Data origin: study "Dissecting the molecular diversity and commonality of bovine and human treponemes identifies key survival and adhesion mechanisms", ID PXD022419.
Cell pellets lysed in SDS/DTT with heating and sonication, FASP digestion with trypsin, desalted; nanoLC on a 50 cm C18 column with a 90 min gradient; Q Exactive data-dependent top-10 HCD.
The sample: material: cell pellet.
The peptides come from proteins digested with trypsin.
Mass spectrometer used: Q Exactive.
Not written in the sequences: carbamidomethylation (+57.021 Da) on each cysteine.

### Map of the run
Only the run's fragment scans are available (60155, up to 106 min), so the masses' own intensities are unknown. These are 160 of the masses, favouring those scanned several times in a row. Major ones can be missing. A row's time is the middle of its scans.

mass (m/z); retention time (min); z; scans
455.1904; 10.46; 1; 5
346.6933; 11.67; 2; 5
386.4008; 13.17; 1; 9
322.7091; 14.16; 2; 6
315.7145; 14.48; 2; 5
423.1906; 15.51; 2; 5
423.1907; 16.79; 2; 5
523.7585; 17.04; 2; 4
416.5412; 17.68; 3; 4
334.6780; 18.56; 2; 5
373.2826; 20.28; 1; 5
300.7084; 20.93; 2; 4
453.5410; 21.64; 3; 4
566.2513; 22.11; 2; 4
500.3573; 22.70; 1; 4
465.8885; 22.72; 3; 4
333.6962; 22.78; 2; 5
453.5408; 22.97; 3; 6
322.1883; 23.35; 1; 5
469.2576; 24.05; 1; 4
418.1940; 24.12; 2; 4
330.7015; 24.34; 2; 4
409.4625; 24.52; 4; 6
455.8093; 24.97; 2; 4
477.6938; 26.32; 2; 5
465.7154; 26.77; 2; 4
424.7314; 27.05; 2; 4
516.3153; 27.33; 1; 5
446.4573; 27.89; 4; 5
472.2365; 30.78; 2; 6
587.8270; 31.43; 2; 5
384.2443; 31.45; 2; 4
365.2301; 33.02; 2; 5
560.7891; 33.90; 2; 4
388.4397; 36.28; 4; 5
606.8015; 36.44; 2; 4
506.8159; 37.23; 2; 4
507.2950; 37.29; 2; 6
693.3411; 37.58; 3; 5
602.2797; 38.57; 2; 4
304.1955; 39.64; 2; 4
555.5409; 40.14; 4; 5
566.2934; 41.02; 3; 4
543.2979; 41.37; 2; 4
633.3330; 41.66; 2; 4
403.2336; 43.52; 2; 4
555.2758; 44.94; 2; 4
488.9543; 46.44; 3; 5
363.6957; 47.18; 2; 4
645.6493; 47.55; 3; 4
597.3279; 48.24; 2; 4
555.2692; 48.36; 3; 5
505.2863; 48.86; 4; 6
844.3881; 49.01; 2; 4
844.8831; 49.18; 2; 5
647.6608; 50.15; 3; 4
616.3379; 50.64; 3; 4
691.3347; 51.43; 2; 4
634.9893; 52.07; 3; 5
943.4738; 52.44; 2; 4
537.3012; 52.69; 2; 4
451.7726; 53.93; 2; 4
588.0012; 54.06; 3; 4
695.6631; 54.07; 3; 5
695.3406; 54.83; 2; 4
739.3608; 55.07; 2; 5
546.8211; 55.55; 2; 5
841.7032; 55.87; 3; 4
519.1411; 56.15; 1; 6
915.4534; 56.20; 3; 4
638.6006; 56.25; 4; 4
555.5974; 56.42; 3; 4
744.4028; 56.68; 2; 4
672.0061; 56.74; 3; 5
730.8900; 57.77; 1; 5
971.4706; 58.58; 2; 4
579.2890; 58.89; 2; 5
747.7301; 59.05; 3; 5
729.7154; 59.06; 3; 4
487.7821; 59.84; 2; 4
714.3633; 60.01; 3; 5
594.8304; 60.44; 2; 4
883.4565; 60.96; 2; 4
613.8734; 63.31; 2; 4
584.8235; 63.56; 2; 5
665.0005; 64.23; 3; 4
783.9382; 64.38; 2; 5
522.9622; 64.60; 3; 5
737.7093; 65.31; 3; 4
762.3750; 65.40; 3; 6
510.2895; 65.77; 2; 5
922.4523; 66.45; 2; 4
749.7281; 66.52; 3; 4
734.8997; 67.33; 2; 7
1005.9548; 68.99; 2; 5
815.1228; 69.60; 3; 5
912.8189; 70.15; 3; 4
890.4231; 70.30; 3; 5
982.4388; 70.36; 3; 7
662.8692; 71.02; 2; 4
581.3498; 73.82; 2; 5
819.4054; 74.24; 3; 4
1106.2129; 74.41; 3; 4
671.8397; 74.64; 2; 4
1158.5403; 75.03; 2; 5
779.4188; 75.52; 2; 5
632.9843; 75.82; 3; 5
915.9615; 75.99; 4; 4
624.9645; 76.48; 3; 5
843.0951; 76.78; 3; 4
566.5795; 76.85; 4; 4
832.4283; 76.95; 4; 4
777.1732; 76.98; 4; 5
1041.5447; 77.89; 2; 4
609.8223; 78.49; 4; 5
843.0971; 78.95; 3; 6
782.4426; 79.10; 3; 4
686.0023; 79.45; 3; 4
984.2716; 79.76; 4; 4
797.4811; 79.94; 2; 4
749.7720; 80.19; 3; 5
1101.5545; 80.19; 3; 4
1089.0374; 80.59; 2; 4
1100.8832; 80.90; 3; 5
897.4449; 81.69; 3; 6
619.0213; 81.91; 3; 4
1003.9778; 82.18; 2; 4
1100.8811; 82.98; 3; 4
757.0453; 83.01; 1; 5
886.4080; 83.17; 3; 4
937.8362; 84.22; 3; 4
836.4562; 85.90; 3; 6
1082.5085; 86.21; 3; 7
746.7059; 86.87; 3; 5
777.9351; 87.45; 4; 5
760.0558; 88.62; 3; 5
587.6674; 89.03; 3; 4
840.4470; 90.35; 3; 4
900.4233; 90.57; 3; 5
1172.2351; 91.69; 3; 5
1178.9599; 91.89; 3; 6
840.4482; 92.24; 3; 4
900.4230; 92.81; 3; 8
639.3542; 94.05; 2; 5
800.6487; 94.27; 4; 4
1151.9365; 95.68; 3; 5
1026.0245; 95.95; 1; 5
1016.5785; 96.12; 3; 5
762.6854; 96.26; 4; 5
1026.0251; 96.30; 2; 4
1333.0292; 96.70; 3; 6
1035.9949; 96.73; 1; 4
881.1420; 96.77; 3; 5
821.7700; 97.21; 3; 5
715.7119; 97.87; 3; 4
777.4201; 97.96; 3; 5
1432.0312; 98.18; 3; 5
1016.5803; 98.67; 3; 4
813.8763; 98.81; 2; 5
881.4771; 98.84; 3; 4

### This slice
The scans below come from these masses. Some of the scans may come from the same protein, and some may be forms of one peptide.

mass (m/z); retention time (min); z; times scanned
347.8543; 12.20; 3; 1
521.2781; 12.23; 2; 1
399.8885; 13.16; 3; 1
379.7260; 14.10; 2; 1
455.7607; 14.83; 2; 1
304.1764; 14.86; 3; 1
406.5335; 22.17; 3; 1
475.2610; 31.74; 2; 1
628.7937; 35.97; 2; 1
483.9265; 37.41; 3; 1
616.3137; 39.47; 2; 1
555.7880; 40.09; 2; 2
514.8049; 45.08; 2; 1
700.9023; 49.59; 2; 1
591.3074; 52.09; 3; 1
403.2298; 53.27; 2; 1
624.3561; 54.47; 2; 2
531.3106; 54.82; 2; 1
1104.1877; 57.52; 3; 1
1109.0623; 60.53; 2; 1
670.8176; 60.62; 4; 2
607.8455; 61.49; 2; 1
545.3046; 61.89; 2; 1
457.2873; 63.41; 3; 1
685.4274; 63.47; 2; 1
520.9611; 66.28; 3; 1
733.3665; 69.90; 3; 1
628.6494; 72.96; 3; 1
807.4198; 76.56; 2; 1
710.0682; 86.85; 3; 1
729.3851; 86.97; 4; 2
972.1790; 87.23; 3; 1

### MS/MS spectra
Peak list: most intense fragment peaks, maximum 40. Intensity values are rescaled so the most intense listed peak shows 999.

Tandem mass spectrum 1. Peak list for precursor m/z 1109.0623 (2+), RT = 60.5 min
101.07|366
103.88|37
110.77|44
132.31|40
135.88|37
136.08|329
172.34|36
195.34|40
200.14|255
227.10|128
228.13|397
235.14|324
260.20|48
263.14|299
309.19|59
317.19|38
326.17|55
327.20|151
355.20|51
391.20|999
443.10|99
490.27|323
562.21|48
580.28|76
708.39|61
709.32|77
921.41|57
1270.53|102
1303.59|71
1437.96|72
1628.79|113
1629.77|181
Fragment matches: no assignments
Peptide candidates: unidentified

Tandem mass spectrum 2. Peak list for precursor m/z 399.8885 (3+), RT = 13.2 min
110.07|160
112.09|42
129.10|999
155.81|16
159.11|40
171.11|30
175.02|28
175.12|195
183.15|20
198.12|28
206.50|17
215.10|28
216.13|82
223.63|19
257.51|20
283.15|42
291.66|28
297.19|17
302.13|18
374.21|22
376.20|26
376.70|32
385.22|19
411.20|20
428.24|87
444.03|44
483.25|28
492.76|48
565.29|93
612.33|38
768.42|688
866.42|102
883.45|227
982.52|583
Fragment matches: [(175.12, "y1 +R"), (291.66, "y4++ +HNR"), (768.42, "y6 +SV"), (883.45, "y7 +D"), (982.52, "y8 +V"), (216.13, "b2 +SK"), (428.24, "y3-NH3"), (565.29, "y4-NH3"), (283.15, "y4-NH3++"), (376.20, "y6-NH3++"), (866.42, "y7-NH3"), (483.25, "y8-NH3++"), (198.12, "b2-H2O"), (297.19, "b3-H2O"), (215.10, "internal VD"), (302.13, "internal VDS"), (110.07, "imm. H"), (112.09, "imm. R-NH3")]
Peptide candidates:
1) SKVDSVHNRR - 99%
Protein: Large ribosomal subunit protein bL17 (rplQ, A0A0B7GXM2, Treponema phagedenis)

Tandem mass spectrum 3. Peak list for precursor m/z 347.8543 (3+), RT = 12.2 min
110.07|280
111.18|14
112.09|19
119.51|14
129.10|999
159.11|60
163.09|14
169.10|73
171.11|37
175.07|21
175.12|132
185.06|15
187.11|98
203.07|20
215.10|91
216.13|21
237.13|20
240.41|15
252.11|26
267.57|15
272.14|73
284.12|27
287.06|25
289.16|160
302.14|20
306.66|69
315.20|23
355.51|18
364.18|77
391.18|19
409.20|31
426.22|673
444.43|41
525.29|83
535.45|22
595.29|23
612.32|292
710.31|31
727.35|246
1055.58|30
Against scan 2, this peptide measures about 156.10 Da lighter. Shared peaks include that scan's b2 and y1. Shifted by that mass: that scan's y6 to 612.32 (y5 here), y7 to 727.35 (y6 here).
Fragment matches: [(175.12, "y1 +R"), (289.16, "y2 +N"), (426.22, "y3 +H"), (525.29, "y4 +V"), (612.32, "y5 +S"), (306.66, "y5++"), (727.35, "y6 +D"), (364.18, "y6++"), (216.13, "b2 +SK"), (315.20, "b3 +V"), (272.14, "y2-NH3"), (409.20, "y3-NH3"), (595.29, "y5-NH3"), (710.31, "y6-NH3"), (159.11, "internal SV-CO"), (169.10, "internal SV-H2O"), (175.07, "internal DS-CO"), (185.06, "internal DS-H2O"), (187.11, "internal SV"), (203.07, "internal DS"), (215.10, "internal VD"), (237.13, "internal VH"), (252.11, "internal HN"), (284.12, "internal VDS-H2O"), (302.14, "internal VDS"), (110.07, "imm. H"), (112.09, "imm. R-NH3")]
Peptide candidates:
1) SKVDSVHNR - 98%
Protein: Large ribosomal subunit protein bL17 (rplQ, A0A0B7GXM2, Treponema phagedenis)

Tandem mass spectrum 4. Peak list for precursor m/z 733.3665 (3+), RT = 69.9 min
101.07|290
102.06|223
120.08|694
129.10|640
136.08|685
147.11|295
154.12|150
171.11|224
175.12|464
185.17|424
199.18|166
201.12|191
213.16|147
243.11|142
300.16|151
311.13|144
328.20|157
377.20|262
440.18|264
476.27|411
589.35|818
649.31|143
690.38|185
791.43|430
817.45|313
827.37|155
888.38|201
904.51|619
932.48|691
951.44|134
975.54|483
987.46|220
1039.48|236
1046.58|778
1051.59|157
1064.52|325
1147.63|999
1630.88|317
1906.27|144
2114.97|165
Fragment matches: [(175.12, "y1 +R"), (377.20, "y3 +MA"), (476.27, "y4 +V"), (589.35, "y5 +I"), (817.45, "y7 +DI"), (932.48, "y8 +D"), (649.31, "b5"), (1039.48, "b8 +FEN"), (102.06, "imm. E"), (120.08, "imm. F"), (136.08, "imm. Y")]
Peptide candidates:
1) KIEYDFENNIDDIIVMAR - 90%
Protein: RNA polymerase sigma factor RpoD (rpoD, A0A0B7GRD2, Treponema phagedenis)
Probably co-isolated: EAQELTTDVVVIGAGGAGLTAAITAASEGKK, charge 4, m/z 732.90; its peaks: y1 147.11, y7 690.38, y8 791.43, y9 904.51, y10 975.54, b9 987.46, y11 1046.58, y12 1147.63, y19 1630.88

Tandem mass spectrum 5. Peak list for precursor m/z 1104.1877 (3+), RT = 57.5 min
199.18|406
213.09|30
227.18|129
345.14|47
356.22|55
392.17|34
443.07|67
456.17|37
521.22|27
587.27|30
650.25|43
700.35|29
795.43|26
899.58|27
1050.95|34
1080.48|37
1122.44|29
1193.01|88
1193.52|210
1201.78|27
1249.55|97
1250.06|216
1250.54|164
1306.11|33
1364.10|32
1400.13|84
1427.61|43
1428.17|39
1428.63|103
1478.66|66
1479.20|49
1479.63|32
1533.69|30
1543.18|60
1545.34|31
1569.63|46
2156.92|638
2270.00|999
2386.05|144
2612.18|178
Fragment matches: [(392.17, "y3 +CGR"), (521.22, "y4 +E"), (650.25, "y5 +E"), (1569.63, "y14"), (2156.92, "y20"), (2270.00, "y21 +I"), (1193.01, "y22++ +D"), (1249.55, "y23++ +I"), (1306.11, "y24++ +I"), (227.18, "b2 +LI"), (356.22, "b3 +E"), (700.35, "b7"), (1533.69, "y29-H2O++"), (795.43, "b8-H2O"), (199.18, "a2"), (345.14, "internal TGAD"), (1193.52, "y22++ 13C"), (1250.06, "y23++ 13C")]
Peptide candidates:
1) LIETGADIIDIGGESTRPGSEYVSAEEECGR - 90%
Protein: dihydropteroate synthase (folP-B, A0A0B7GYE8, Treponema phagedenis)

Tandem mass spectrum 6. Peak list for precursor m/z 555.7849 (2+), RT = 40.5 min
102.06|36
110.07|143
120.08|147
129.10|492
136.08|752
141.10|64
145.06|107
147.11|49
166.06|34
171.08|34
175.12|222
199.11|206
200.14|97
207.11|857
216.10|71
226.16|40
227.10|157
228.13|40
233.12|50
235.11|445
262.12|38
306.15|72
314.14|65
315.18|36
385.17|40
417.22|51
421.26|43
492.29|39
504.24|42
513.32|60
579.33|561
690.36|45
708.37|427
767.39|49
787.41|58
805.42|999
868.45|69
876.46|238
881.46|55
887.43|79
Fragment matches: [(175.12, "y1 +R"), (421.26, "y3 +FV"), (492.29, "y4 +A"), (579.33, "y5 +S"), (708.37, "y6 +E"), (805.42, "y7 +P"), (876.46, "y8 +A"), (235.11, "b2 +AY"), (306.15, "b3 +A"), (690.36, "y6-H2O"), (787.41, "y7-H2O"), (207.11, "a2"), (199.11, "internal PE-CO"), (227.10, "internal PE"), (314.14, "internal PES"), (385.17, "internal APES"), (102.06, "imm. E"), (120.08, "imm. F"), (136.08, "imm. Y")]
Peptide candidates:
1) AYAPESAFVR - 99%
Protein: NAD(P)H-dependent oxidoreductase (FUT82_05885, A0A0B7GUS3, Treponema phagedenis)
Probably co-isolated: SGAVIPHVYAAGEVTGGVHGANR, charge 4, m/z 555.54; its peaks: b2 145.06, b3 216.10, y4 417.22, y8 767.39, y9 868.45

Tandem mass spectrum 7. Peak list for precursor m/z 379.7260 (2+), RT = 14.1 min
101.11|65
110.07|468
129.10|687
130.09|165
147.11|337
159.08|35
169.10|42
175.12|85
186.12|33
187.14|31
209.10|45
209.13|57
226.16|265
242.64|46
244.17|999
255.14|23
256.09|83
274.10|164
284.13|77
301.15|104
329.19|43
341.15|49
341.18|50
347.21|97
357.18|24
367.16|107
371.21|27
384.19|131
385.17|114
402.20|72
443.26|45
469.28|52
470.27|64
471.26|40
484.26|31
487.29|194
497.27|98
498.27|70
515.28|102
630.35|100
Fragment matches: [(147.11, "y1 +K"), (244.17, "y2 +P"), (630.35, "y6"), (186.12, "b2 +KG"), (301.15, "b3 +D"), (402.20, "b4 +T"), (515.28, "b5 +I"), (129.10, "y1-H2O"), (130.09, "y1-NH3"), (226.16, "y2-H2O"), (169.10, "b2-NH3"), (284.13, "b3-NH3"), (384.19, "b4-H2O"), (385.17, "b4-NH3"), (497.27, "b5-H2O"), (101.11, "a1"), (487.29, "a5"), (371.21, "precursor-NH3++"), (256.09, "internal GDT-H2O"), (274.10, "internal GDT")]
Peptide candidates:
1) KGDTIPK - 99%
Protein: Cupin domain-containing protein (TPHV1_30074, A0A0B7GU35, Treponema phagedenis)

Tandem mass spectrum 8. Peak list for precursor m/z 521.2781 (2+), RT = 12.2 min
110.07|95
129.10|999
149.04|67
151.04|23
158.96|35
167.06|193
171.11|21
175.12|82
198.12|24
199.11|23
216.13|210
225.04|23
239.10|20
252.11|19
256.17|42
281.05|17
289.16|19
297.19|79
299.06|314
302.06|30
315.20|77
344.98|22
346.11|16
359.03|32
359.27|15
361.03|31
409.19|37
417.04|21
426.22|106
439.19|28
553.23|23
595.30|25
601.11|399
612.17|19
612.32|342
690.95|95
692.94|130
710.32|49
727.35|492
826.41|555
The same neutral mass as scan 3, in a different charge state and at about the same time. Recurring here: scan 3's b2, b3, y1, y2, y3, y5 and y6.
Fragment matches: [(175.12, "y1 +R"), (289.16, "y2 +N"), (426.22, "y3 +H"), (612.32, "y5 +SV"), (727.35, "y6 +D"), (826.41, "y7 +V"), (216.13, "b2 +SK"), (315.20, "b3 +V"), (409.19, "y3-NH3"), (595.30, "y5-NH3"), (710.32, "y6-NH3"), (198.12, "b2-H2O"), (199.11, "b2-NH3"), (297.19, "b3-H2O"), (252.11, "internal HN"), (439.19, "internal DSVH"), (110.07, "imm. H")]
Peptide candidates:
1) SKVDSVHNR - 99%
Protein: Large ribosomal subunit protein bL17 (rplQ, A0A0B7GXM2, Treponema phagedenis)

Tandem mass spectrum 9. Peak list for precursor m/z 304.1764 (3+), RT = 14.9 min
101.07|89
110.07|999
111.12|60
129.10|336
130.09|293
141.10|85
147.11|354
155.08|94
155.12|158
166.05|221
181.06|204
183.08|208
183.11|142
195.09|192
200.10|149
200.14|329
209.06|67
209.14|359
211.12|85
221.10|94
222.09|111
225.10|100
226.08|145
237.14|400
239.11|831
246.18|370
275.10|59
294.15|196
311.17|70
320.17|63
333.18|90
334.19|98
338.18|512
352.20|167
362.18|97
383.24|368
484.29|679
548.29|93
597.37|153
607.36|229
Fragment matches: [(147.11, "y1 +K"), (246.18, "y2 +V"), (383.24, "y3 +H"), (484.29, "y4 +T"), (597.37, "y5 +I"), (200.10, "b2 +AQ"), (129.10, "y1-H2O"), (130.09, "y1-NH3"), (183.08, "b2-NH3"), (320.17, "internal THV-H2O"), (334.19, "internal ITH-H2O"), (338.18, "internal THV"), (352.20, "internal ITH"), (101.07, "imm. Q"), (110.07, "imm. H")]
Peptide candidates:
1) AQNITHVK - 99%
Protein: OmpA family protein (FUT82_06060, A0A0B7GTU0, Treponema phagedenis)

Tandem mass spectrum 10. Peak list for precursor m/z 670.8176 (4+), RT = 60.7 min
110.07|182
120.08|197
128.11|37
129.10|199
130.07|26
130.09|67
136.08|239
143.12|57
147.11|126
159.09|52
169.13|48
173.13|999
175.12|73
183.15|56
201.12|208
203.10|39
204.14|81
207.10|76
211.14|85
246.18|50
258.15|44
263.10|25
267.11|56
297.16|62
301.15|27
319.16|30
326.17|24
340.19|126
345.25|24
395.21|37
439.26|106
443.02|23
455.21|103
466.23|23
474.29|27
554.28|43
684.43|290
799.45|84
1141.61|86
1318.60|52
Fragment matches: [(147.11, "y1 +K"), (204.14, "y2 +G"), (319.16, "y3 +D"), (466.23, "y4 +F"), (258.15, "b3 +VSA"), (395.21, "b4 +H"), (1318.60, "b12"), (129.10, "y1-H2O"), (130.09, "y1-NH3"), (301.15, "y3-H2O"), (110.07, "imm. H"), (120.08, "imm. F"), (136.08, "imm. Y")]
Peptide candidates:
1) VSAHINEAETHELTSGMLMYFDGK - 90%
Protein: Cupin domain-containing protein (TPHV1_30074, A0A0B7GU35, Treponema phagedenis)

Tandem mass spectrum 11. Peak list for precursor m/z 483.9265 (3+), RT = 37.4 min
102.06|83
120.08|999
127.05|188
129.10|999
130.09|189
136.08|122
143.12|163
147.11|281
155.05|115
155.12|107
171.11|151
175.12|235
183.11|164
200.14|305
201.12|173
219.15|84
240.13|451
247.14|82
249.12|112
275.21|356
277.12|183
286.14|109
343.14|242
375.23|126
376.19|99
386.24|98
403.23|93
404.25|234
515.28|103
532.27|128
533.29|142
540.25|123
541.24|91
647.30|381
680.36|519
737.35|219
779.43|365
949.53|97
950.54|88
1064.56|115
Fragment matches: [(147.11, "y1 +K"), (275.21, "y2 +K"), (404.25, "y3 +E"), (533.29, "y4 +E"), (680.36, "y5 +F"), (779.43, "y6 +V"), (949.53, "y8 +GL"), (1064.56, "y9 +D"), (171.11, "b2 +IG"), (129.10, "y1-H2O"), (130.09, "y1-NH3"), (386.24, "y3-H2O"), (515.28, "y4-H2O"), (540.25, "b6-H2O"), (541.24, "b6-NH3"), (143.12, "a2"), (219.15, "internal VF-CO"), (247.14, "internal VF"), (249.12, "internal FE-CO"), (277.12, "internal FE"), (286.14, "internal DGL"), (376.19, "internal VFE"), (102.06, "imm. E"), (120.08, "imm. F")]
Peptide candidates:
1) IGNTDGLVFEEKK - 99%
Protein: Cupin domain-containing protein (TPHV1_30074, A0A0B7GU35, Treponema phagedenis)

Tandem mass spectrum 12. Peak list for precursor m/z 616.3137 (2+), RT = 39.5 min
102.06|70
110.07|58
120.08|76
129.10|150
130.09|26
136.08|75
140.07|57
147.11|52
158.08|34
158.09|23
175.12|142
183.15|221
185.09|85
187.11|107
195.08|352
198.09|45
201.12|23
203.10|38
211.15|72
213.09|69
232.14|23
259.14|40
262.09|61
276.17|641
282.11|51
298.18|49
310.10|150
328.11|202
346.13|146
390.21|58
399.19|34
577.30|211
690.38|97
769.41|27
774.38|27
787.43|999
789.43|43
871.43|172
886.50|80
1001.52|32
Fragment matches: [(175.12, "y1 +R"), (276.17, "y2 +T"), (577.30, "y5 +SVD"), (690.38, "y6 +I"), (787.43, "y7 +P"), (886.50, "y8 +V"), (1001.52, "y9 +D"), (346.13, "b3 +ETD"), (158.09, "y1-NH3"), (259.14, "y2-NH3"), (769.41, "y7-H2O"), (213.09, "b2-H2O"), (328.11, "b3-H2O"), (102.06, "a1"), (203.10, "a2"), (183.15, "internal PI-CO"), (187.11, "internal SV"), (201.12, "internal IS"), (211.15, "internal PI"), (298.18, "internal PIS")]
Peptide candidates:
1) ETDVPISVDTR - 99%
Protein: dihydropteroate synthase (folP-B, A0A0B7GYE8, Treponema phagedenis)

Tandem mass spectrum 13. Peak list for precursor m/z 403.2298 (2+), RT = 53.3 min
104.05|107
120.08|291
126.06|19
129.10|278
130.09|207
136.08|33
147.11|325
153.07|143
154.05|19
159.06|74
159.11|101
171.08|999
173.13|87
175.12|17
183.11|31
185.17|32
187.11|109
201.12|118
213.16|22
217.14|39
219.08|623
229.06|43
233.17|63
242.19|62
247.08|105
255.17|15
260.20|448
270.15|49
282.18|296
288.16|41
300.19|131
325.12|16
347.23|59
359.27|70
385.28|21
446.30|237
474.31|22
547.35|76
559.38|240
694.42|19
Fragment matches: [(147.11, "y1 +K"), (260.20, "y2 +L"), (359.27, "y3 +V"), (446.30, "y4 +S"), (559.38, "y5 +L"), (247.08, "b2 +DM"), (129.10, "y1-H2O"), (130.09, "y1-NH3"), (242.19, "y2-H2O"), (229.06, "b2-H2O"), (219.08, "a2"), (159.11, "internal SV-CO"), (173.13, "internal LS-CO"), (183.11, "internal LS-H2O"), (185.17, "internal VL-CO"), (187.11, "internal SV"), (201.12, "internal LS"), (213.16, "internal VL"), (282.18, "internal LSV-H2O"), (300.19, "internal LSV"), (104.05, "imm. M")]
Peptide candidates:
1) DMLSVLK - 99%
Protein: dihydropteroate synthase (folP-B, A0A0B7GYE8, Treponema phagedenis)

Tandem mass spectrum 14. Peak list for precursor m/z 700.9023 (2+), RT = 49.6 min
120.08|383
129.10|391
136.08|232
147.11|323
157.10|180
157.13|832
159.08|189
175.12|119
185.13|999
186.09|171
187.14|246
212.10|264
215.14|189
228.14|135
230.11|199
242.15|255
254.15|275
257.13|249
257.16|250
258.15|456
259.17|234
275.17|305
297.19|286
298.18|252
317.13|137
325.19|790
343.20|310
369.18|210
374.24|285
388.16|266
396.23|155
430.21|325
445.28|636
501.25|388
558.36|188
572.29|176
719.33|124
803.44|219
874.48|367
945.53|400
Fragment matches: [(147.11, "y1 +K"), (275.17, "y2 +Q"), (374.24, "y3 +V"), (445.28, "y4 +A"), (558.36, "y5 +I"), (803.44, "y7 +NM"), (874.48, "y8 +A"), (945.53, "y9 +A"), (185.13, "b2 +LA"), (242.15, "b3 +G"), (343.20, "b4 +T"), (129.10, "y1-H2O"), (257.16, "y2-H2O"), (258.15, "y2-NH3"), (325.19, "b4-H2O"), (157.13, "a2"), (159.08, "internal GT"), (186.09, "internal AN"), (187.14, "internal TI-CO"), (212.10, "internal AGT-H2O"), (215.14, "internal TI"), (228.14, "internal VQ"), (230.11, "internal AGT"), (257.13, "internal AAN"), (317.13, "internal ANM"), (388.16, "internal AANM"), (430.21, "internal ANMI")]
Peptide candidates:
1) LAGTIAANMIAVQK - 99%
Protein: dihydropteroate synthase (folP-B, A0A0B7GYE8, Treponema phagedenis)

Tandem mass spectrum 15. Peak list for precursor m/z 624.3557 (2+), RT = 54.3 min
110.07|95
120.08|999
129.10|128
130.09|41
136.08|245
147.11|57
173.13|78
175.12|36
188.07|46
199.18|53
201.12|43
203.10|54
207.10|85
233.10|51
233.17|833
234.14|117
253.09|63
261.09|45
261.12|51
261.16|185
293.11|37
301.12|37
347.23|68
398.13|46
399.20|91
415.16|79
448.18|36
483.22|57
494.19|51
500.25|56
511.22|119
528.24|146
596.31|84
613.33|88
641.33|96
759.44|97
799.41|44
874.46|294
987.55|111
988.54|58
Fragment matches: [(147.11, "y1 +K"), (261.16, "b2 +FI"), (874.46, "b7"), (987.55, "b8 +L"), (129.10, "y1-H2O"), (130.09, "y1-NH3"), (233.17, "a2"), (120.08, "imm. F")]
Peptide candidates:
1) FIQDEKILNK - 90%
Protein: a variant or close relative of Large ribosomal subunit protein bL17 (rplQ, A0A0B7GXM2, Treponema phagedenis)

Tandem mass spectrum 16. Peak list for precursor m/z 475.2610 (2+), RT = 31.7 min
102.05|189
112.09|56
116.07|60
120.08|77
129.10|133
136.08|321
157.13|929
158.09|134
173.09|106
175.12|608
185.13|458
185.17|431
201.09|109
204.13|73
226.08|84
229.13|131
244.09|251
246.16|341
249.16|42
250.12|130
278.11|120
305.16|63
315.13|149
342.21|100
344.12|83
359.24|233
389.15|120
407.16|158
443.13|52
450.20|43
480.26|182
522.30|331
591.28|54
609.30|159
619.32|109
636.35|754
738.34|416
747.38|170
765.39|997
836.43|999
Fragment matches: [(175.12, "y1 +R"), (246.16, "y2 +A"), (359.24, "y3 +I"), (522.30, "y4 +Y"), (636.35, "y5 +N"), (765.39, "y6 +E"), (836.43, "y7 +A"), (185.13, "b2 +LA"), (591.28, "b5 +ENY"), (158.09, "y1-NH3"), (229.13, "y2-NH3"), (342.21, "y3-NH3"), (619.32, "y5-NH3"), (747.38, "y6-H2O"), (157.13, "a2"), (173.09, "internal AE-CO"), (201.09, "internal AE"), (226.08, "internal EN-H2O"), (244.09, "internal EN"), (250.12, "internal NY-CO"), (278.11, "internal NY"), (315.13, "internal AEN"), (389.15, "internal ENY-H2O"), (407.16, "internal ENY"), (102.05, "imm. E"), (112.09, "imm. R-NH3"), (136.08, "imm. Y")]
Peptide candidates:
1) LAENYIAR - 99%
Protein: Paraslipin (FUT82_15255, A0A0B7H044, Treponema phagedenis)

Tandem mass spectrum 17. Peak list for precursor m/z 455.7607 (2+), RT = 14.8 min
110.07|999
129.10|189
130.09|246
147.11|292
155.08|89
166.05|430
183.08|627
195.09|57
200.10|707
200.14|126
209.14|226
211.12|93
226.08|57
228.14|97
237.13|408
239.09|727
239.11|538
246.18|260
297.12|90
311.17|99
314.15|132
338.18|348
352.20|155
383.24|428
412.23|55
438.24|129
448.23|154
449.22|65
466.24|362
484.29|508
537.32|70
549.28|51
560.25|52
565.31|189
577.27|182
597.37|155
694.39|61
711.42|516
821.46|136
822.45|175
Same neutral mass as scan 9, at another charge and at about the same time. Recurring here: that scan's b2, y1, y2, y3, y4 and y5.
Fragment matches: [(147.11, "y1 +K"), (246.18, "y2 +V"), (383.24, "y3 +H"), (484.29, "y4 +T"), (597.37, "y5 +I"), (711.42, "y6 +N"), (200.10, "b2 +AQ"), (314.15, "b3 +N"), (129.10, "y1-H2O"), (130.09, "y1-NH3"), (694.39, "y6-NH3"), (821.46, "y7-H2O"), (822.45, "y7-NH3"), (183.08, "b2-NH3"), (297.12, "b3-NH3"), (200.14, "internal NI-CO"), (209.14, "internal HV-CO"), (211.12, "internal TH-CO"), (228.14, "internal NI"), (237.13, "internal HV"), (239.11, "internal TH"), (338.18, "internal THV"), (352.20, "internal ITH"), (466.24, "internal NITH"), (110.07, "imm. H")]
Peptide candidates:
1) AQNITHVK - 99%
Protein: OmpA family protein (FUT82_06060, A0A0B7GTU0, Treponema phagedenis)

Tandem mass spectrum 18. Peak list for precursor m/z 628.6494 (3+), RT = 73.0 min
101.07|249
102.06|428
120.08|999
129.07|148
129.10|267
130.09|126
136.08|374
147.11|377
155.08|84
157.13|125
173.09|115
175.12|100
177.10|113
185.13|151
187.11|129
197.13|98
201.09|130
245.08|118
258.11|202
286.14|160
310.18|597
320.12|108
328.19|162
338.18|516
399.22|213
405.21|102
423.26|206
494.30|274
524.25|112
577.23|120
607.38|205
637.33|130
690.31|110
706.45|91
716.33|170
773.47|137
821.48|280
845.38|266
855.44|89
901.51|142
Fragment matches: [(175.12, "y1 +R"), (338.18, "y2 +Y"), (524.25, "y4 +AD"), (637.33, "y5 +L"), (855.44, "y7 +AF"), (201.09, "b2 +AE"), (716.33, "b6"), (845.38, "b7 +E"), (173.09, "a2"), (102.06, "imm. E"), (120.08, "imm. F"), (136.08, "imm. Y")]
Peptide candidates:
1) AERFPDELAAFLADYR - 99%
Protein: NAD(P)H-dependent oxidoreductase (FUT82_05885, A0A0B7GUS3, Treponema phagedenis)
Probably co-isolated: IDGFQELGAEDVLAIYK, charge 3, m/z 627.66; its peaks: y1 147.11, b3 286.14, y2 310.18, y3 423.26, y4 494.30, y5 607.38, b6 690.31, y6 706.45, y7 821.48

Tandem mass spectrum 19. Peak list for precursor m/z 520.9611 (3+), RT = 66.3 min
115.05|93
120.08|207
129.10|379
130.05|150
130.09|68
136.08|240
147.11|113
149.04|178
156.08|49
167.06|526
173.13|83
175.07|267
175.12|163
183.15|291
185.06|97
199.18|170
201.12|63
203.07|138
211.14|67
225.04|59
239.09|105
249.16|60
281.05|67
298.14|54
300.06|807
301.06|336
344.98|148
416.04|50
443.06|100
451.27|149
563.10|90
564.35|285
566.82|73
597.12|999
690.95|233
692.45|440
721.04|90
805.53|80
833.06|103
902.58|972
Fragment matches: [(175.12, "y1 +R"), (451.27, "y3 +YL"), (564.35, "y4 +L"), (692.45, "y5 +K"), (805.53, "y6 +I"), (902.58, "y7 +P"), (566.82, "y9++ +DD"), (203.07, "b2 +DS"), (185.06, "b2-H2O"), (298.14, "b3-H2O"), (175.07, "a2"), (136.08, "imm. Y")]
Peptide candidates:
1) DSLIDDPIKLYLR - 99%
Protein: RNA polymerase sigma factor RpoD (rpoD, A0A0B7GRD2, Treponema phagedenis)

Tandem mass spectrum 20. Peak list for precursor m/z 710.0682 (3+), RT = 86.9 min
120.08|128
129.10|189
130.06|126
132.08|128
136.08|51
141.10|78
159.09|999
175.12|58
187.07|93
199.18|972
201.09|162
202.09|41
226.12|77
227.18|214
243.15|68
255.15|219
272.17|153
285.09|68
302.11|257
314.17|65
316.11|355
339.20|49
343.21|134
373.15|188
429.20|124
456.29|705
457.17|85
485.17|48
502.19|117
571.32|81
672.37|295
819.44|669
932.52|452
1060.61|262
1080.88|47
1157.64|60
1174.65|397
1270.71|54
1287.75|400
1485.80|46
Fragment matches: [(175.12, "y1 +R"), (272.17, "y2 +P"), (343.21, "y3 +A"), (456.29, "y4 +I"), (571.32, "y5 +D"), (672.37, "y6 +T"), (819.44, "y7 +F"), (932.52, "y8 +L"), (1060.61, "y9 +K"), (1287.75, "y11 +LN"), (227.18, "b2 +LI"), (255.15, "y2-NH3"), (1157.64, "y10-NH3"), (1270.71, "y11-NH3"), (199.18, "a2"), (187.07, "internal DA"), (201.09, "internal AE"), (243.15, "internal NK"), (302.11, "internal WD"), (314.17, "internal AEI"), (316.11, "internal DAE"), (373.15, "internal WDA"), (429.20, "internal DAEI"), (502.19, "internal WDAE"), (120.08, "imm. F"), (159.09, "imm. W")]
Peptide candidates:
1) LIWDAEILNKLFTDIAPR - 99%
Protein: Large ribosomal subunit protein bL17 (rplQ, A0A0B7GXM2, Treponema phagedenis)

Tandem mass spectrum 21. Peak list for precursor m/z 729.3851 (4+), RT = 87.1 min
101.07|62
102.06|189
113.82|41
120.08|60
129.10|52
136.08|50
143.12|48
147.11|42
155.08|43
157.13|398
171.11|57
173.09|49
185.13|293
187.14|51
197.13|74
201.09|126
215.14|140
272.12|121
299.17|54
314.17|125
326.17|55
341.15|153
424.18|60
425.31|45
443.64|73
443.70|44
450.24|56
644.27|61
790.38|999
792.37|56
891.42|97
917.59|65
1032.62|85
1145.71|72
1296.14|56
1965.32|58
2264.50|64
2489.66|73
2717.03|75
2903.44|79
Fragment matches: [(147.11, "y1 +K"), (450.24, "y4 +TAM"), (790.38, "y8"), (891.42, "y9 +T"), (185.13, "b2 +AI"), (314.17, "b3 +E"), (129.10, "y1-H2O"), (157.13, "a2"), (143.12, "internal GL-CO"), (155.08, "internal PG"), (171.11, "internal GL"), (173.09, "internal AT"), (187.14, "internal IT-CO"), (197.13, "internal IT-H2O"), (201.09, "internal AE"), (215.14, "internal IT"), (272.12, "internal AEA"), (299.17, "internal GLQ"), (341.15, "internal PGGE"), (101.07, "imm. Q"), (102.06, "imm. E")]
Peptide candidates:
1) AIEITSAATAEGLQLVAEALATPGGETAMK - 60%
2) anything else - 40%
Protein: Paraslipin (FUT82_15255, A0A0B7H044, Treponema phagedenis), if the peptide is right

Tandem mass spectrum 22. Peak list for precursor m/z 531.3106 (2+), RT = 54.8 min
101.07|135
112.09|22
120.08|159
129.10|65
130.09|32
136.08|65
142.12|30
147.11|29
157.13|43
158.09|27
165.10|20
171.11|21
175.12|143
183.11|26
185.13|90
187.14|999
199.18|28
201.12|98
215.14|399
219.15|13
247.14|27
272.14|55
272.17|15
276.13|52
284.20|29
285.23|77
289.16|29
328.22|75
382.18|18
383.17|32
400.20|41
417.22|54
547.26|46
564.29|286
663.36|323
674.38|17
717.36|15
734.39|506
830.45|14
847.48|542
Fragment matches: [(175.12, "y1 +R"), (289.16, "y2 +N"), (417.22, "y3 +Q"), (564.29, "y4 +F"), (663.36, "y5 +V"), (734.39, "y6 +A"), (847.48, "y7 +L"), (215.14, "b2 +TL"), (328.22, "b3 +L"), (158.09, "y1-NH3"), (272.14, "y2-NH3"), (400.20, "y3-NH3"), (547.26, "y4-NH3"), (830.45, "y7-NH3"), (187.14, "a2"), (157.13, "internal LA-CO"), (171.11, "internal AV"), (185.13, "internal LA"), (219.15, "internal VF-CO"), (247.14, "internal VF"), (276.13, "internal FQ"), (284.20, "internal LAV"), (112.09, "imm. R-NH3"), (120.08, "imm. F")]
Peptide candidates:
1) TLLAVFQNR - 99%
Protein: NAD(P)H-dependent oxidoreductase (FUT82_05885, A0A0B7GUS3, Treponema phagedenis)

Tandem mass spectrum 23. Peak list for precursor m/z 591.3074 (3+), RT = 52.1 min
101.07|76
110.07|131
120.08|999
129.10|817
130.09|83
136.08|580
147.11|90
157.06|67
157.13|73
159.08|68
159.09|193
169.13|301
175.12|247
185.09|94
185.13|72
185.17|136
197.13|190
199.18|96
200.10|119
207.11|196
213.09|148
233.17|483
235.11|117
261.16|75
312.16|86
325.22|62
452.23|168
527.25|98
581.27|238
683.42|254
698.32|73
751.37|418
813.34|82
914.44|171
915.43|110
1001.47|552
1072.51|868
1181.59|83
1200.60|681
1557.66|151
Fragment matches: [(175.12, "y1 +R"), (452.23, "y3 +NY"), (581.27, "y4 +E"), (751.37, "y6 +GI"), (914.44, "y7 +Y"), (1001.47, "y8 +S"), (1072.51, "y9 +A"), (1200.60, "y10 +K"), (261.16, "b2 +IF"), (233.17, "a2"), (159.08, "internal AS"), (169.13, "internal PV-CO"), (185.09, "internal DP-CO"), (197.13, "internal PV"), (213.09, "internal DP"), (312.16, "internal DPV"), (325.22, "internal PVK"), (120.08, "imm. F"), (136.08, "imm. Y")]
Peptide candidates:
1) IFDPVKASYGIENYR - 99%
Protein: Paraslipin (FUT82_15255, A0A0B7H044, Treponema phagedenis)

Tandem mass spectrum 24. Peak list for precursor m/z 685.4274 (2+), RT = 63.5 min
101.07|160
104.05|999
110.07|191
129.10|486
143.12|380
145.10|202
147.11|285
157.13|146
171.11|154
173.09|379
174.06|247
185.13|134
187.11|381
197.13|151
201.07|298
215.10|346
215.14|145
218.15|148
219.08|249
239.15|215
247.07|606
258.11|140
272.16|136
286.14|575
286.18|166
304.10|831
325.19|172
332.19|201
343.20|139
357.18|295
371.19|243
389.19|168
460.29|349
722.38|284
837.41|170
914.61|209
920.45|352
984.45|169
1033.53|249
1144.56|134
Fragment matches: [(147.11, "y1 +K"), (914.61, "y9"), (215.10, "b2 +DV"), (286.14, "b3 +A"), (357.18, "b4 +A"), (129.10, "y1-H2O"), (187.11, "a2")]
Peptide candidates:
1) DVAAVASLAAILKK - 90%
Protein: Paraslipin (FUT82_15255, A0A0B7H044, Treponema phagedenis)
Probably co-isolated: MDGITALEQIM[Oxidation]DFDKNAK, charge 3, m/z 686.00; its peaks: y2 218.15, b2 247.07, b3 304.10, y3 332.19, y4 460.29, y6 722.38, y7 837.41, y8 984.45

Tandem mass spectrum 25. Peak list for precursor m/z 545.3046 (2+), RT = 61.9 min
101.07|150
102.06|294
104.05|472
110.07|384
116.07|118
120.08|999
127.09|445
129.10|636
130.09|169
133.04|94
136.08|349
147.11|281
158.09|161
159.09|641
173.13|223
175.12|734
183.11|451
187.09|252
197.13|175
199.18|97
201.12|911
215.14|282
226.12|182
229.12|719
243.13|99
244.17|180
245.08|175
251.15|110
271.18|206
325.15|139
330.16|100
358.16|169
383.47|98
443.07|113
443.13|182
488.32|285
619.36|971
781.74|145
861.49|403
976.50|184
Fragment matches: [(175.12, "y1 +R"), (488.32, "y4 +SIL"), (619.36, "y5 +M"), (861.49, "y7 +EI"), (229.12, "b2 +LD"), (358.16, "b3 +E"), (158.09, "y1-NH3"), (271.18, "y2-NH3"), (201.12, "a2"), (215.14, "internal EI-CO"), (243.13, "internal EI"), (245.08, "internal DE"), (102.06, "imm. E"), (104.05, "imm. M")]
Peptide candidates:
1) LDEIMSILR - 99%
Protein: MBL fold metallo-hydrolase (FUT82_04235, A0A0B7GTR1, Treponema phagedenis)

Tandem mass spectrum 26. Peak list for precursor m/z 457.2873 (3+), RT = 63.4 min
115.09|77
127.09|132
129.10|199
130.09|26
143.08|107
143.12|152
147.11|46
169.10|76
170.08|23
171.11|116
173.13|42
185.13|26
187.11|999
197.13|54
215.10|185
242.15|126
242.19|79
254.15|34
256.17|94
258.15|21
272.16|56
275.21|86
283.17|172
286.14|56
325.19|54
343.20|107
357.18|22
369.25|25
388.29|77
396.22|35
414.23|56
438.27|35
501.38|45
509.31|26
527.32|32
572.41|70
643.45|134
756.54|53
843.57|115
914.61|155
Same neutral mass as scan 24, in a different charge state and at about the same time. The peaks in common include scan 24's b2, b3, b4, y1 and y9.
Fragment matches: [(147.11, "y1 +K"), (275.21, "y2 +K"), (388.29, "y3 +L"), (501.38, "y4 +I"), (572.41, "y5 +A"), (643.45, "y6 +A"), (756.54, "y7 +L"), (843.57, "y8 +S"), (914.61, "y9 +A"), (215.10, "b2 +DV"), (286.14, "b3 +A"), (357.18, "b4 +A"), (129.10, "y1-H2O"), (130.09, "y1-NH3"), (187.11, "a2"), (258.15, "a3"), (143.08, "internal AA"), (143.12, "internal VA-CO"), (171.11, "internal VA"), (185.13, "internal LA"), (242.15, "internal VAA"), (242.19, "internal LK"), (254.15, "internal ASL-H2O"), (256.17, "internal LAA"), (272.16, "internal ASL"), (343.20, "internal ASLA"), (369.25, "internal LAAI")]
Peptide candidates:
1) DVAAVASLAAILKK - 99%
Protein: Paraslipin (FUT82_15255, A0A0B7H044, Treponema phagedenis)

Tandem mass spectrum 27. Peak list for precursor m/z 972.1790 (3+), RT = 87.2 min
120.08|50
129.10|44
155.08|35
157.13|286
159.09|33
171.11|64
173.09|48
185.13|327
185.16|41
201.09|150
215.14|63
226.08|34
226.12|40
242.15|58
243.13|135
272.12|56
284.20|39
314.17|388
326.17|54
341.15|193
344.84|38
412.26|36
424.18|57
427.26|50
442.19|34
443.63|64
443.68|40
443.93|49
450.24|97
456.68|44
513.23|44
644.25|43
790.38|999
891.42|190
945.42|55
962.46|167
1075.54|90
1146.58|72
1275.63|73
Fragment matches: [(450.24, "y4"), (790.38, "y8"), (891.42, "y9 +T"), (962.46, "y10 +A"), (1075.54, "y11 +L"), (1146.58, "y12 +A"), (1275.63, "y13 +E"), (185.13, "b2 +AI"), (314.17, "b3 +E"), (427.26, "b4 +I"), (129.10, "y1-H2O"), (945.42, "y10-NH3"), (157.13, "a2"), (155.08, "internal PG"), (171.11, "internal GL"), (173.09, "internal AT"), (201.09, "internal AE"), (215.14, "internal IT"), (242.15, "internal LQ"), (243.13, "internal IE"), (272.12, "internal AEA"), (284.20, "internal LVA"), (341.15, "internal PGGE"), (412.26, "internal GLQL"), (513.23, "internal PGGETA")]
Peptide candidates:
1) AIEITSAATAEGLQLVAEALATPGGETAMK - 90%
Protein: Paraslipin (FUT82_15255, A0A0B7H044, Treponema phagedenis)

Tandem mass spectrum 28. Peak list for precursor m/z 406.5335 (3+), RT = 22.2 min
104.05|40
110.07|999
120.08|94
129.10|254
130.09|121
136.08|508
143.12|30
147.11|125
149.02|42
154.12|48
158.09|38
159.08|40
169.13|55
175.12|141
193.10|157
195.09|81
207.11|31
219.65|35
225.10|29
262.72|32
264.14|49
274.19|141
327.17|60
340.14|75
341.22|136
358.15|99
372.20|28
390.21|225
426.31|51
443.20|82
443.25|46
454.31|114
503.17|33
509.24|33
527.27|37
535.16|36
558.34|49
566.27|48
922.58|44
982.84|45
Fragment matches: [(175.12, "y1 +R"), (390.21, "y4 +SAG"), (527.27, "y5 +H"), (264.14, "y5++"), (358.15, "b3 +GYH"), (158.09, "y1-NH3"), (372.20, "y4-H2O"), (340.14, "b3-H2O"), (193.10, "a2"), (159.08, "internal SA"), (195.09, "internal HG"), (110.07, "imm. H"), (136.08, "imm. Y")]
Peptide candidates:
1) GYHGYLHSAGR - 90%
Protein: NAD(P)H-dependent oxidoreductase (FUT82_05885, A0A0B7GUS3, Treponema phagedenis)

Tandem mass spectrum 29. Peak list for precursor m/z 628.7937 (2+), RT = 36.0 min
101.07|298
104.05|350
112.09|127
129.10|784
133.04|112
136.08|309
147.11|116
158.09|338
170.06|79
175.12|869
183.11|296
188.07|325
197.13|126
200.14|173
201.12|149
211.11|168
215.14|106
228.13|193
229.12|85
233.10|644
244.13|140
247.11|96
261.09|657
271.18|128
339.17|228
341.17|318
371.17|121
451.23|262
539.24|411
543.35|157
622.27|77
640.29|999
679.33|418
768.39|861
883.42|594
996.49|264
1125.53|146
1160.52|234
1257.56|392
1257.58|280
Fragment matches: [(175.12, "y1 +R"), (539.24, "y4 +FCG"), (640.29, "y5 +T"), (768.39, "y6 +K"), (883.42, "y7 +D"), (996.49, "y8 +L"), (1125.53, "y9 +E"), (261.09, "b2 +ME"), (158.09, "y1-NH3"), (622.27, "y5-H2O"), (233.10, "a2"), (201.12, "internal LD-CO"), (229.12, "internal LD"), (244.13, "internal DK"), (104.05, "imm. M"), (112.09, "imm. R-NH3"), (133.04, "imm. C(cam)")]
Peptide candidates:
1) MELDKTFCGR - 99%
Protein: Paraslipin (FUT82_15255, A0A0B7H044, Treponema phagedenis)

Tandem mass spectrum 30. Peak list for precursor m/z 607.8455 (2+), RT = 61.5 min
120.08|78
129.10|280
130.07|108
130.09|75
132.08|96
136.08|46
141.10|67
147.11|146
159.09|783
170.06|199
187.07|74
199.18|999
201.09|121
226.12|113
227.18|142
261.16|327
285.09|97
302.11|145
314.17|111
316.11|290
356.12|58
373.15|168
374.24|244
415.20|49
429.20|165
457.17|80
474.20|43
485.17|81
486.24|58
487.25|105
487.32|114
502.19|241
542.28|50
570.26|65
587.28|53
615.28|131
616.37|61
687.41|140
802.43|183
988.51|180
Fragment matches: [(147.11, "y1 +K"), (261.16, "y2 +N"), (374.24, "y3 +L"), (487.32, "y4 +I"), (616.37, "y5 +E"), (687.41, "y6 +A"), (802.43, "y7 +D"), (988.51, "y8 +W"), (227.18, "b2 +LI"), (129.10, "y1-H2O"), (130.09, "y1-NH3"), (486.24, "y8-NH3++"), (199.18, "a2"), (187.07, "internal DA"), (201.09, "internal AE"), (302.11, "internal WD"), (314.17, "internal AEI"), (316.11, "internal DAE"), (373.15, "internal WDA"), (415.20, "internal IWD"), (429.20, "internal DAEI"), (502.19, "internal WDAE"), (159.09, "imm. W")]
Peptide candidates:
1) LIWDAEILNK - 99%
Protein: Large ribosomal subunit protein bL17 (rplQ, A0A0B7GXM2, Treponema phagedenis)

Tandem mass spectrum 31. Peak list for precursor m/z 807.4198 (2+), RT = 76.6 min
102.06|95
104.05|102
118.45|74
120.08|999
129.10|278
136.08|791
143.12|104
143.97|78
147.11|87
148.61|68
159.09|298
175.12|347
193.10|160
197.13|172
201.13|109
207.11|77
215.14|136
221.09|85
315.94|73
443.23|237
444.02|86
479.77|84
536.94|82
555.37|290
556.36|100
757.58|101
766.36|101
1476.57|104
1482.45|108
Fragment matches: no assignments
Peptide candidates: no confident match

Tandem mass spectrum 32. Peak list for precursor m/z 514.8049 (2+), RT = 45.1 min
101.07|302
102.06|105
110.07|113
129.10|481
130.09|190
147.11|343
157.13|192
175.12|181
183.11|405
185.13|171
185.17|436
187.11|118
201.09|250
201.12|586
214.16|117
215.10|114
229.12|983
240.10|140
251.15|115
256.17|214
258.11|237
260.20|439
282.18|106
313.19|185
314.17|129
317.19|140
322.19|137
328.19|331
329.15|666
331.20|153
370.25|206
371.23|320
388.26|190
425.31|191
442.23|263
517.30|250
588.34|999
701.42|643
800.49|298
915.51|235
Fragment matches: [(147.11, "y1 +K"), (260.20, "y2 +L"), (388.26, "y3 +Q"), (517.30, "y4 +E"), (588.34, "y5 +A"), (701.42, "y6 +I"), (800.49, "y7 +V"), (915.51, "y8 +D"), (229.12, "b2 +LD"), (328.19, "b3 +V"), (129.10, "y1-H2O"), (130.09, "y1-NH3"), (370.25, "y3-H2O"), (371.23, "y3-NH3"), (201.12, "a2"), (157.13, "internal IA-CO"), (185.13, "internal IA"), (187.11, "internal DV-CO"), (201.09, "internal AE"), (215.10, "internal DV"), (240.10, "internal EQ-H2O"), (258.11, "internal EQ"), (314.17, "internal IAE"), (329.15, "internal AEQ"), (442.23, "internal IAEQ"), (101.07, "imm. Q"), (102.06, "imm. E")]
Peptide candidates:
1) LDVIAEQLK - 99%
Protein: OmpA family protein (FUT82_06060, A0A0B7GTU0, Treponema phagedenis)

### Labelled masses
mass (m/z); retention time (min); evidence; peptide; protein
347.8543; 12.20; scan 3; SKVDSVHNR; rplQ
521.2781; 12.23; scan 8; SKVDSVHNR; rplQ
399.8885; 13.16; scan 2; SKVDSVHNRR; rplQ
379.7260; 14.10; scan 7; KGDTIPK; Cupin domain-containing protein (A0A0B7GU35)
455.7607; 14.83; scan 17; AQNITHVK; OmpA family protein (A0A0B7GTU0)
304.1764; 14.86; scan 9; AQNITHVK; OmpA family protein (A0A0B7GTU0)
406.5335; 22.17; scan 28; GYHGYLHSAGR; NAD(P)H-dependent oxidoreductase (A0A0B7GUS3)
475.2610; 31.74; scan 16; LAENYIAR; Paraslipin (A0A0B7H044)
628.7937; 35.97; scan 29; MELDKTFCGR; Paraslipin (A0A0B7H044)
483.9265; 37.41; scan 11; IGNTDGLVFEEKK; Cupin domain-containing protein (A0A0B7GU35)
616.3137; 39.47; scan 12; ETDVPISVDTR; folP-B
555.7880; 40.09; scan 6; AYAPESAFVR; NAD(P)H-dependent oxidoreductase (A0A0B7GUS3)
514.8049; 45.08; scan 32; LDVIAEQLK; OmpA family protein (A0A0B7GTU0)
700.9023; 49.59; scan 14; LAGTIAANMIAVQK; folP-B
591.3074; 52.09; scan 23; IFDPVKASYGIENYR; Paraslipin (A0A0B7H044)
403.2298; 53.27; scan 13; DMLSVLK; folP-B
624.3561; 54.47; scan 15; FIQDEKILNK; a variant or close relative of rplQ
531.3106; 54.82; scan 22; TLLAVFQNR; NAD(P)H-dependent oxidoreductase (A0A0B7GUS3)
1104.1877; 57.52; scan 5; LIETGADIIDIGGESTRPGSEYVSAEEECGR; folP-B
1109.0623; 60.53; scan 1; no label; -
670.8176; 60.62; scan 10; VSAHINEAETHELTSGMLMYFDGK; Cupin domain-containing protein (A0A0B7GU35)
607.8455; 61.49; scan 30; LIWDAEILNK; rplQ
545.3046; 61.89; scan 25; LDEIMSILR; MBL fold metallo-hydrolase (A0A0B7GTR1)
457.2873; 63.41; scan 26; DVAAVASLAAILKK; Paraslipin (A0A0B7H044)
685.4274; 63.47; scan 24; DVAAVASLAAILKK; Paraslipin (A0A0B7H044)
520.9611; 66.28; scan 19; DSLIDDPIKLYLR; rpoD
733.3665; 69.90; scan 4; KIEYDFENNIDDIIVMAR; rpoD
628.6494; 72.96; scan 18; AERFPDELAAFLADYR; NAD(P)H-dependent oxidoreductase (A0A0B7GUS3)
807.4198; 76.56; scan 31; no label; -
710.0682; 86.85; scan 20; LIWDAEILNKLFTDIAPR; rplQ
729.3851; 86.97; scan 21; AIEITSAATAEGLQLVAEALATPGGETAMK (uncertain); Paraslipin (A0A0B7H044), if the peptide is right
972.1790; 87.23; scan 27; AIEITSAATAEGLQLVAEALATPGGETAMK; Paraslipin (A0A0B7H044)

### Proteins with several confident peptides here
- Scans 2, 3, 8, 15, 20 and 30: 5 peptides of Large ribosomal subunit protein bL17 (rplQ, A0A0B7GXM2, Treponema phagedenis) or of its close relatives.
- Scans 4 and 19: 2 peptides of RNA polymerase sigma factor RpoD (rpoD, A0A0B7GRD2, Treponema phagedenis). These scans cover residues 106-118 and 337-354 of its 604 residues.
- Scans 5, 12, 13 and 14: 4 peptides of dihydropteroate synthase (folP-B, A0A0B7GYE8, Treponema phagedenis). These scans cover residues 51-81, 92-102, 241-254 and 269-275 of its 283 residues.
- Scans 6, 18, 22 and 28: 4 peptides of NAD(P)H-dependent oxidoreductase (FUT82_05885, A0A0B7GUS3, Treponema phagedenis). These scans cover residues 6-14, 91-100 and 103-129 of its 211 residues.
- Scans 7, 10 and 11: 3 peptides of Cupin domain-containing protein (TPHV1_30074, A0A0B7GU35, Treponema phagedenis). These scans cover residues 7-19, 29-35 and 52-75 of its 128 residues.
- Scans 9, 17 and 32: 2 peptides of OmpA family protein (FUT82_06060, A0A0B7GTU0, Treponema phagedenis). These scans cover residues 80-96 of its 165 residues.
- Scans 16, 23, 24, 26, 27 and 29: 5 peptides of Paraslipin (FUT82_15255, A0A0B7H044, Treponema phagedenis). These scans cover residues 93-107, 125-134, 230-259, 262-269 and 285-298 of its 305 residues. Scan 21 may belong here too.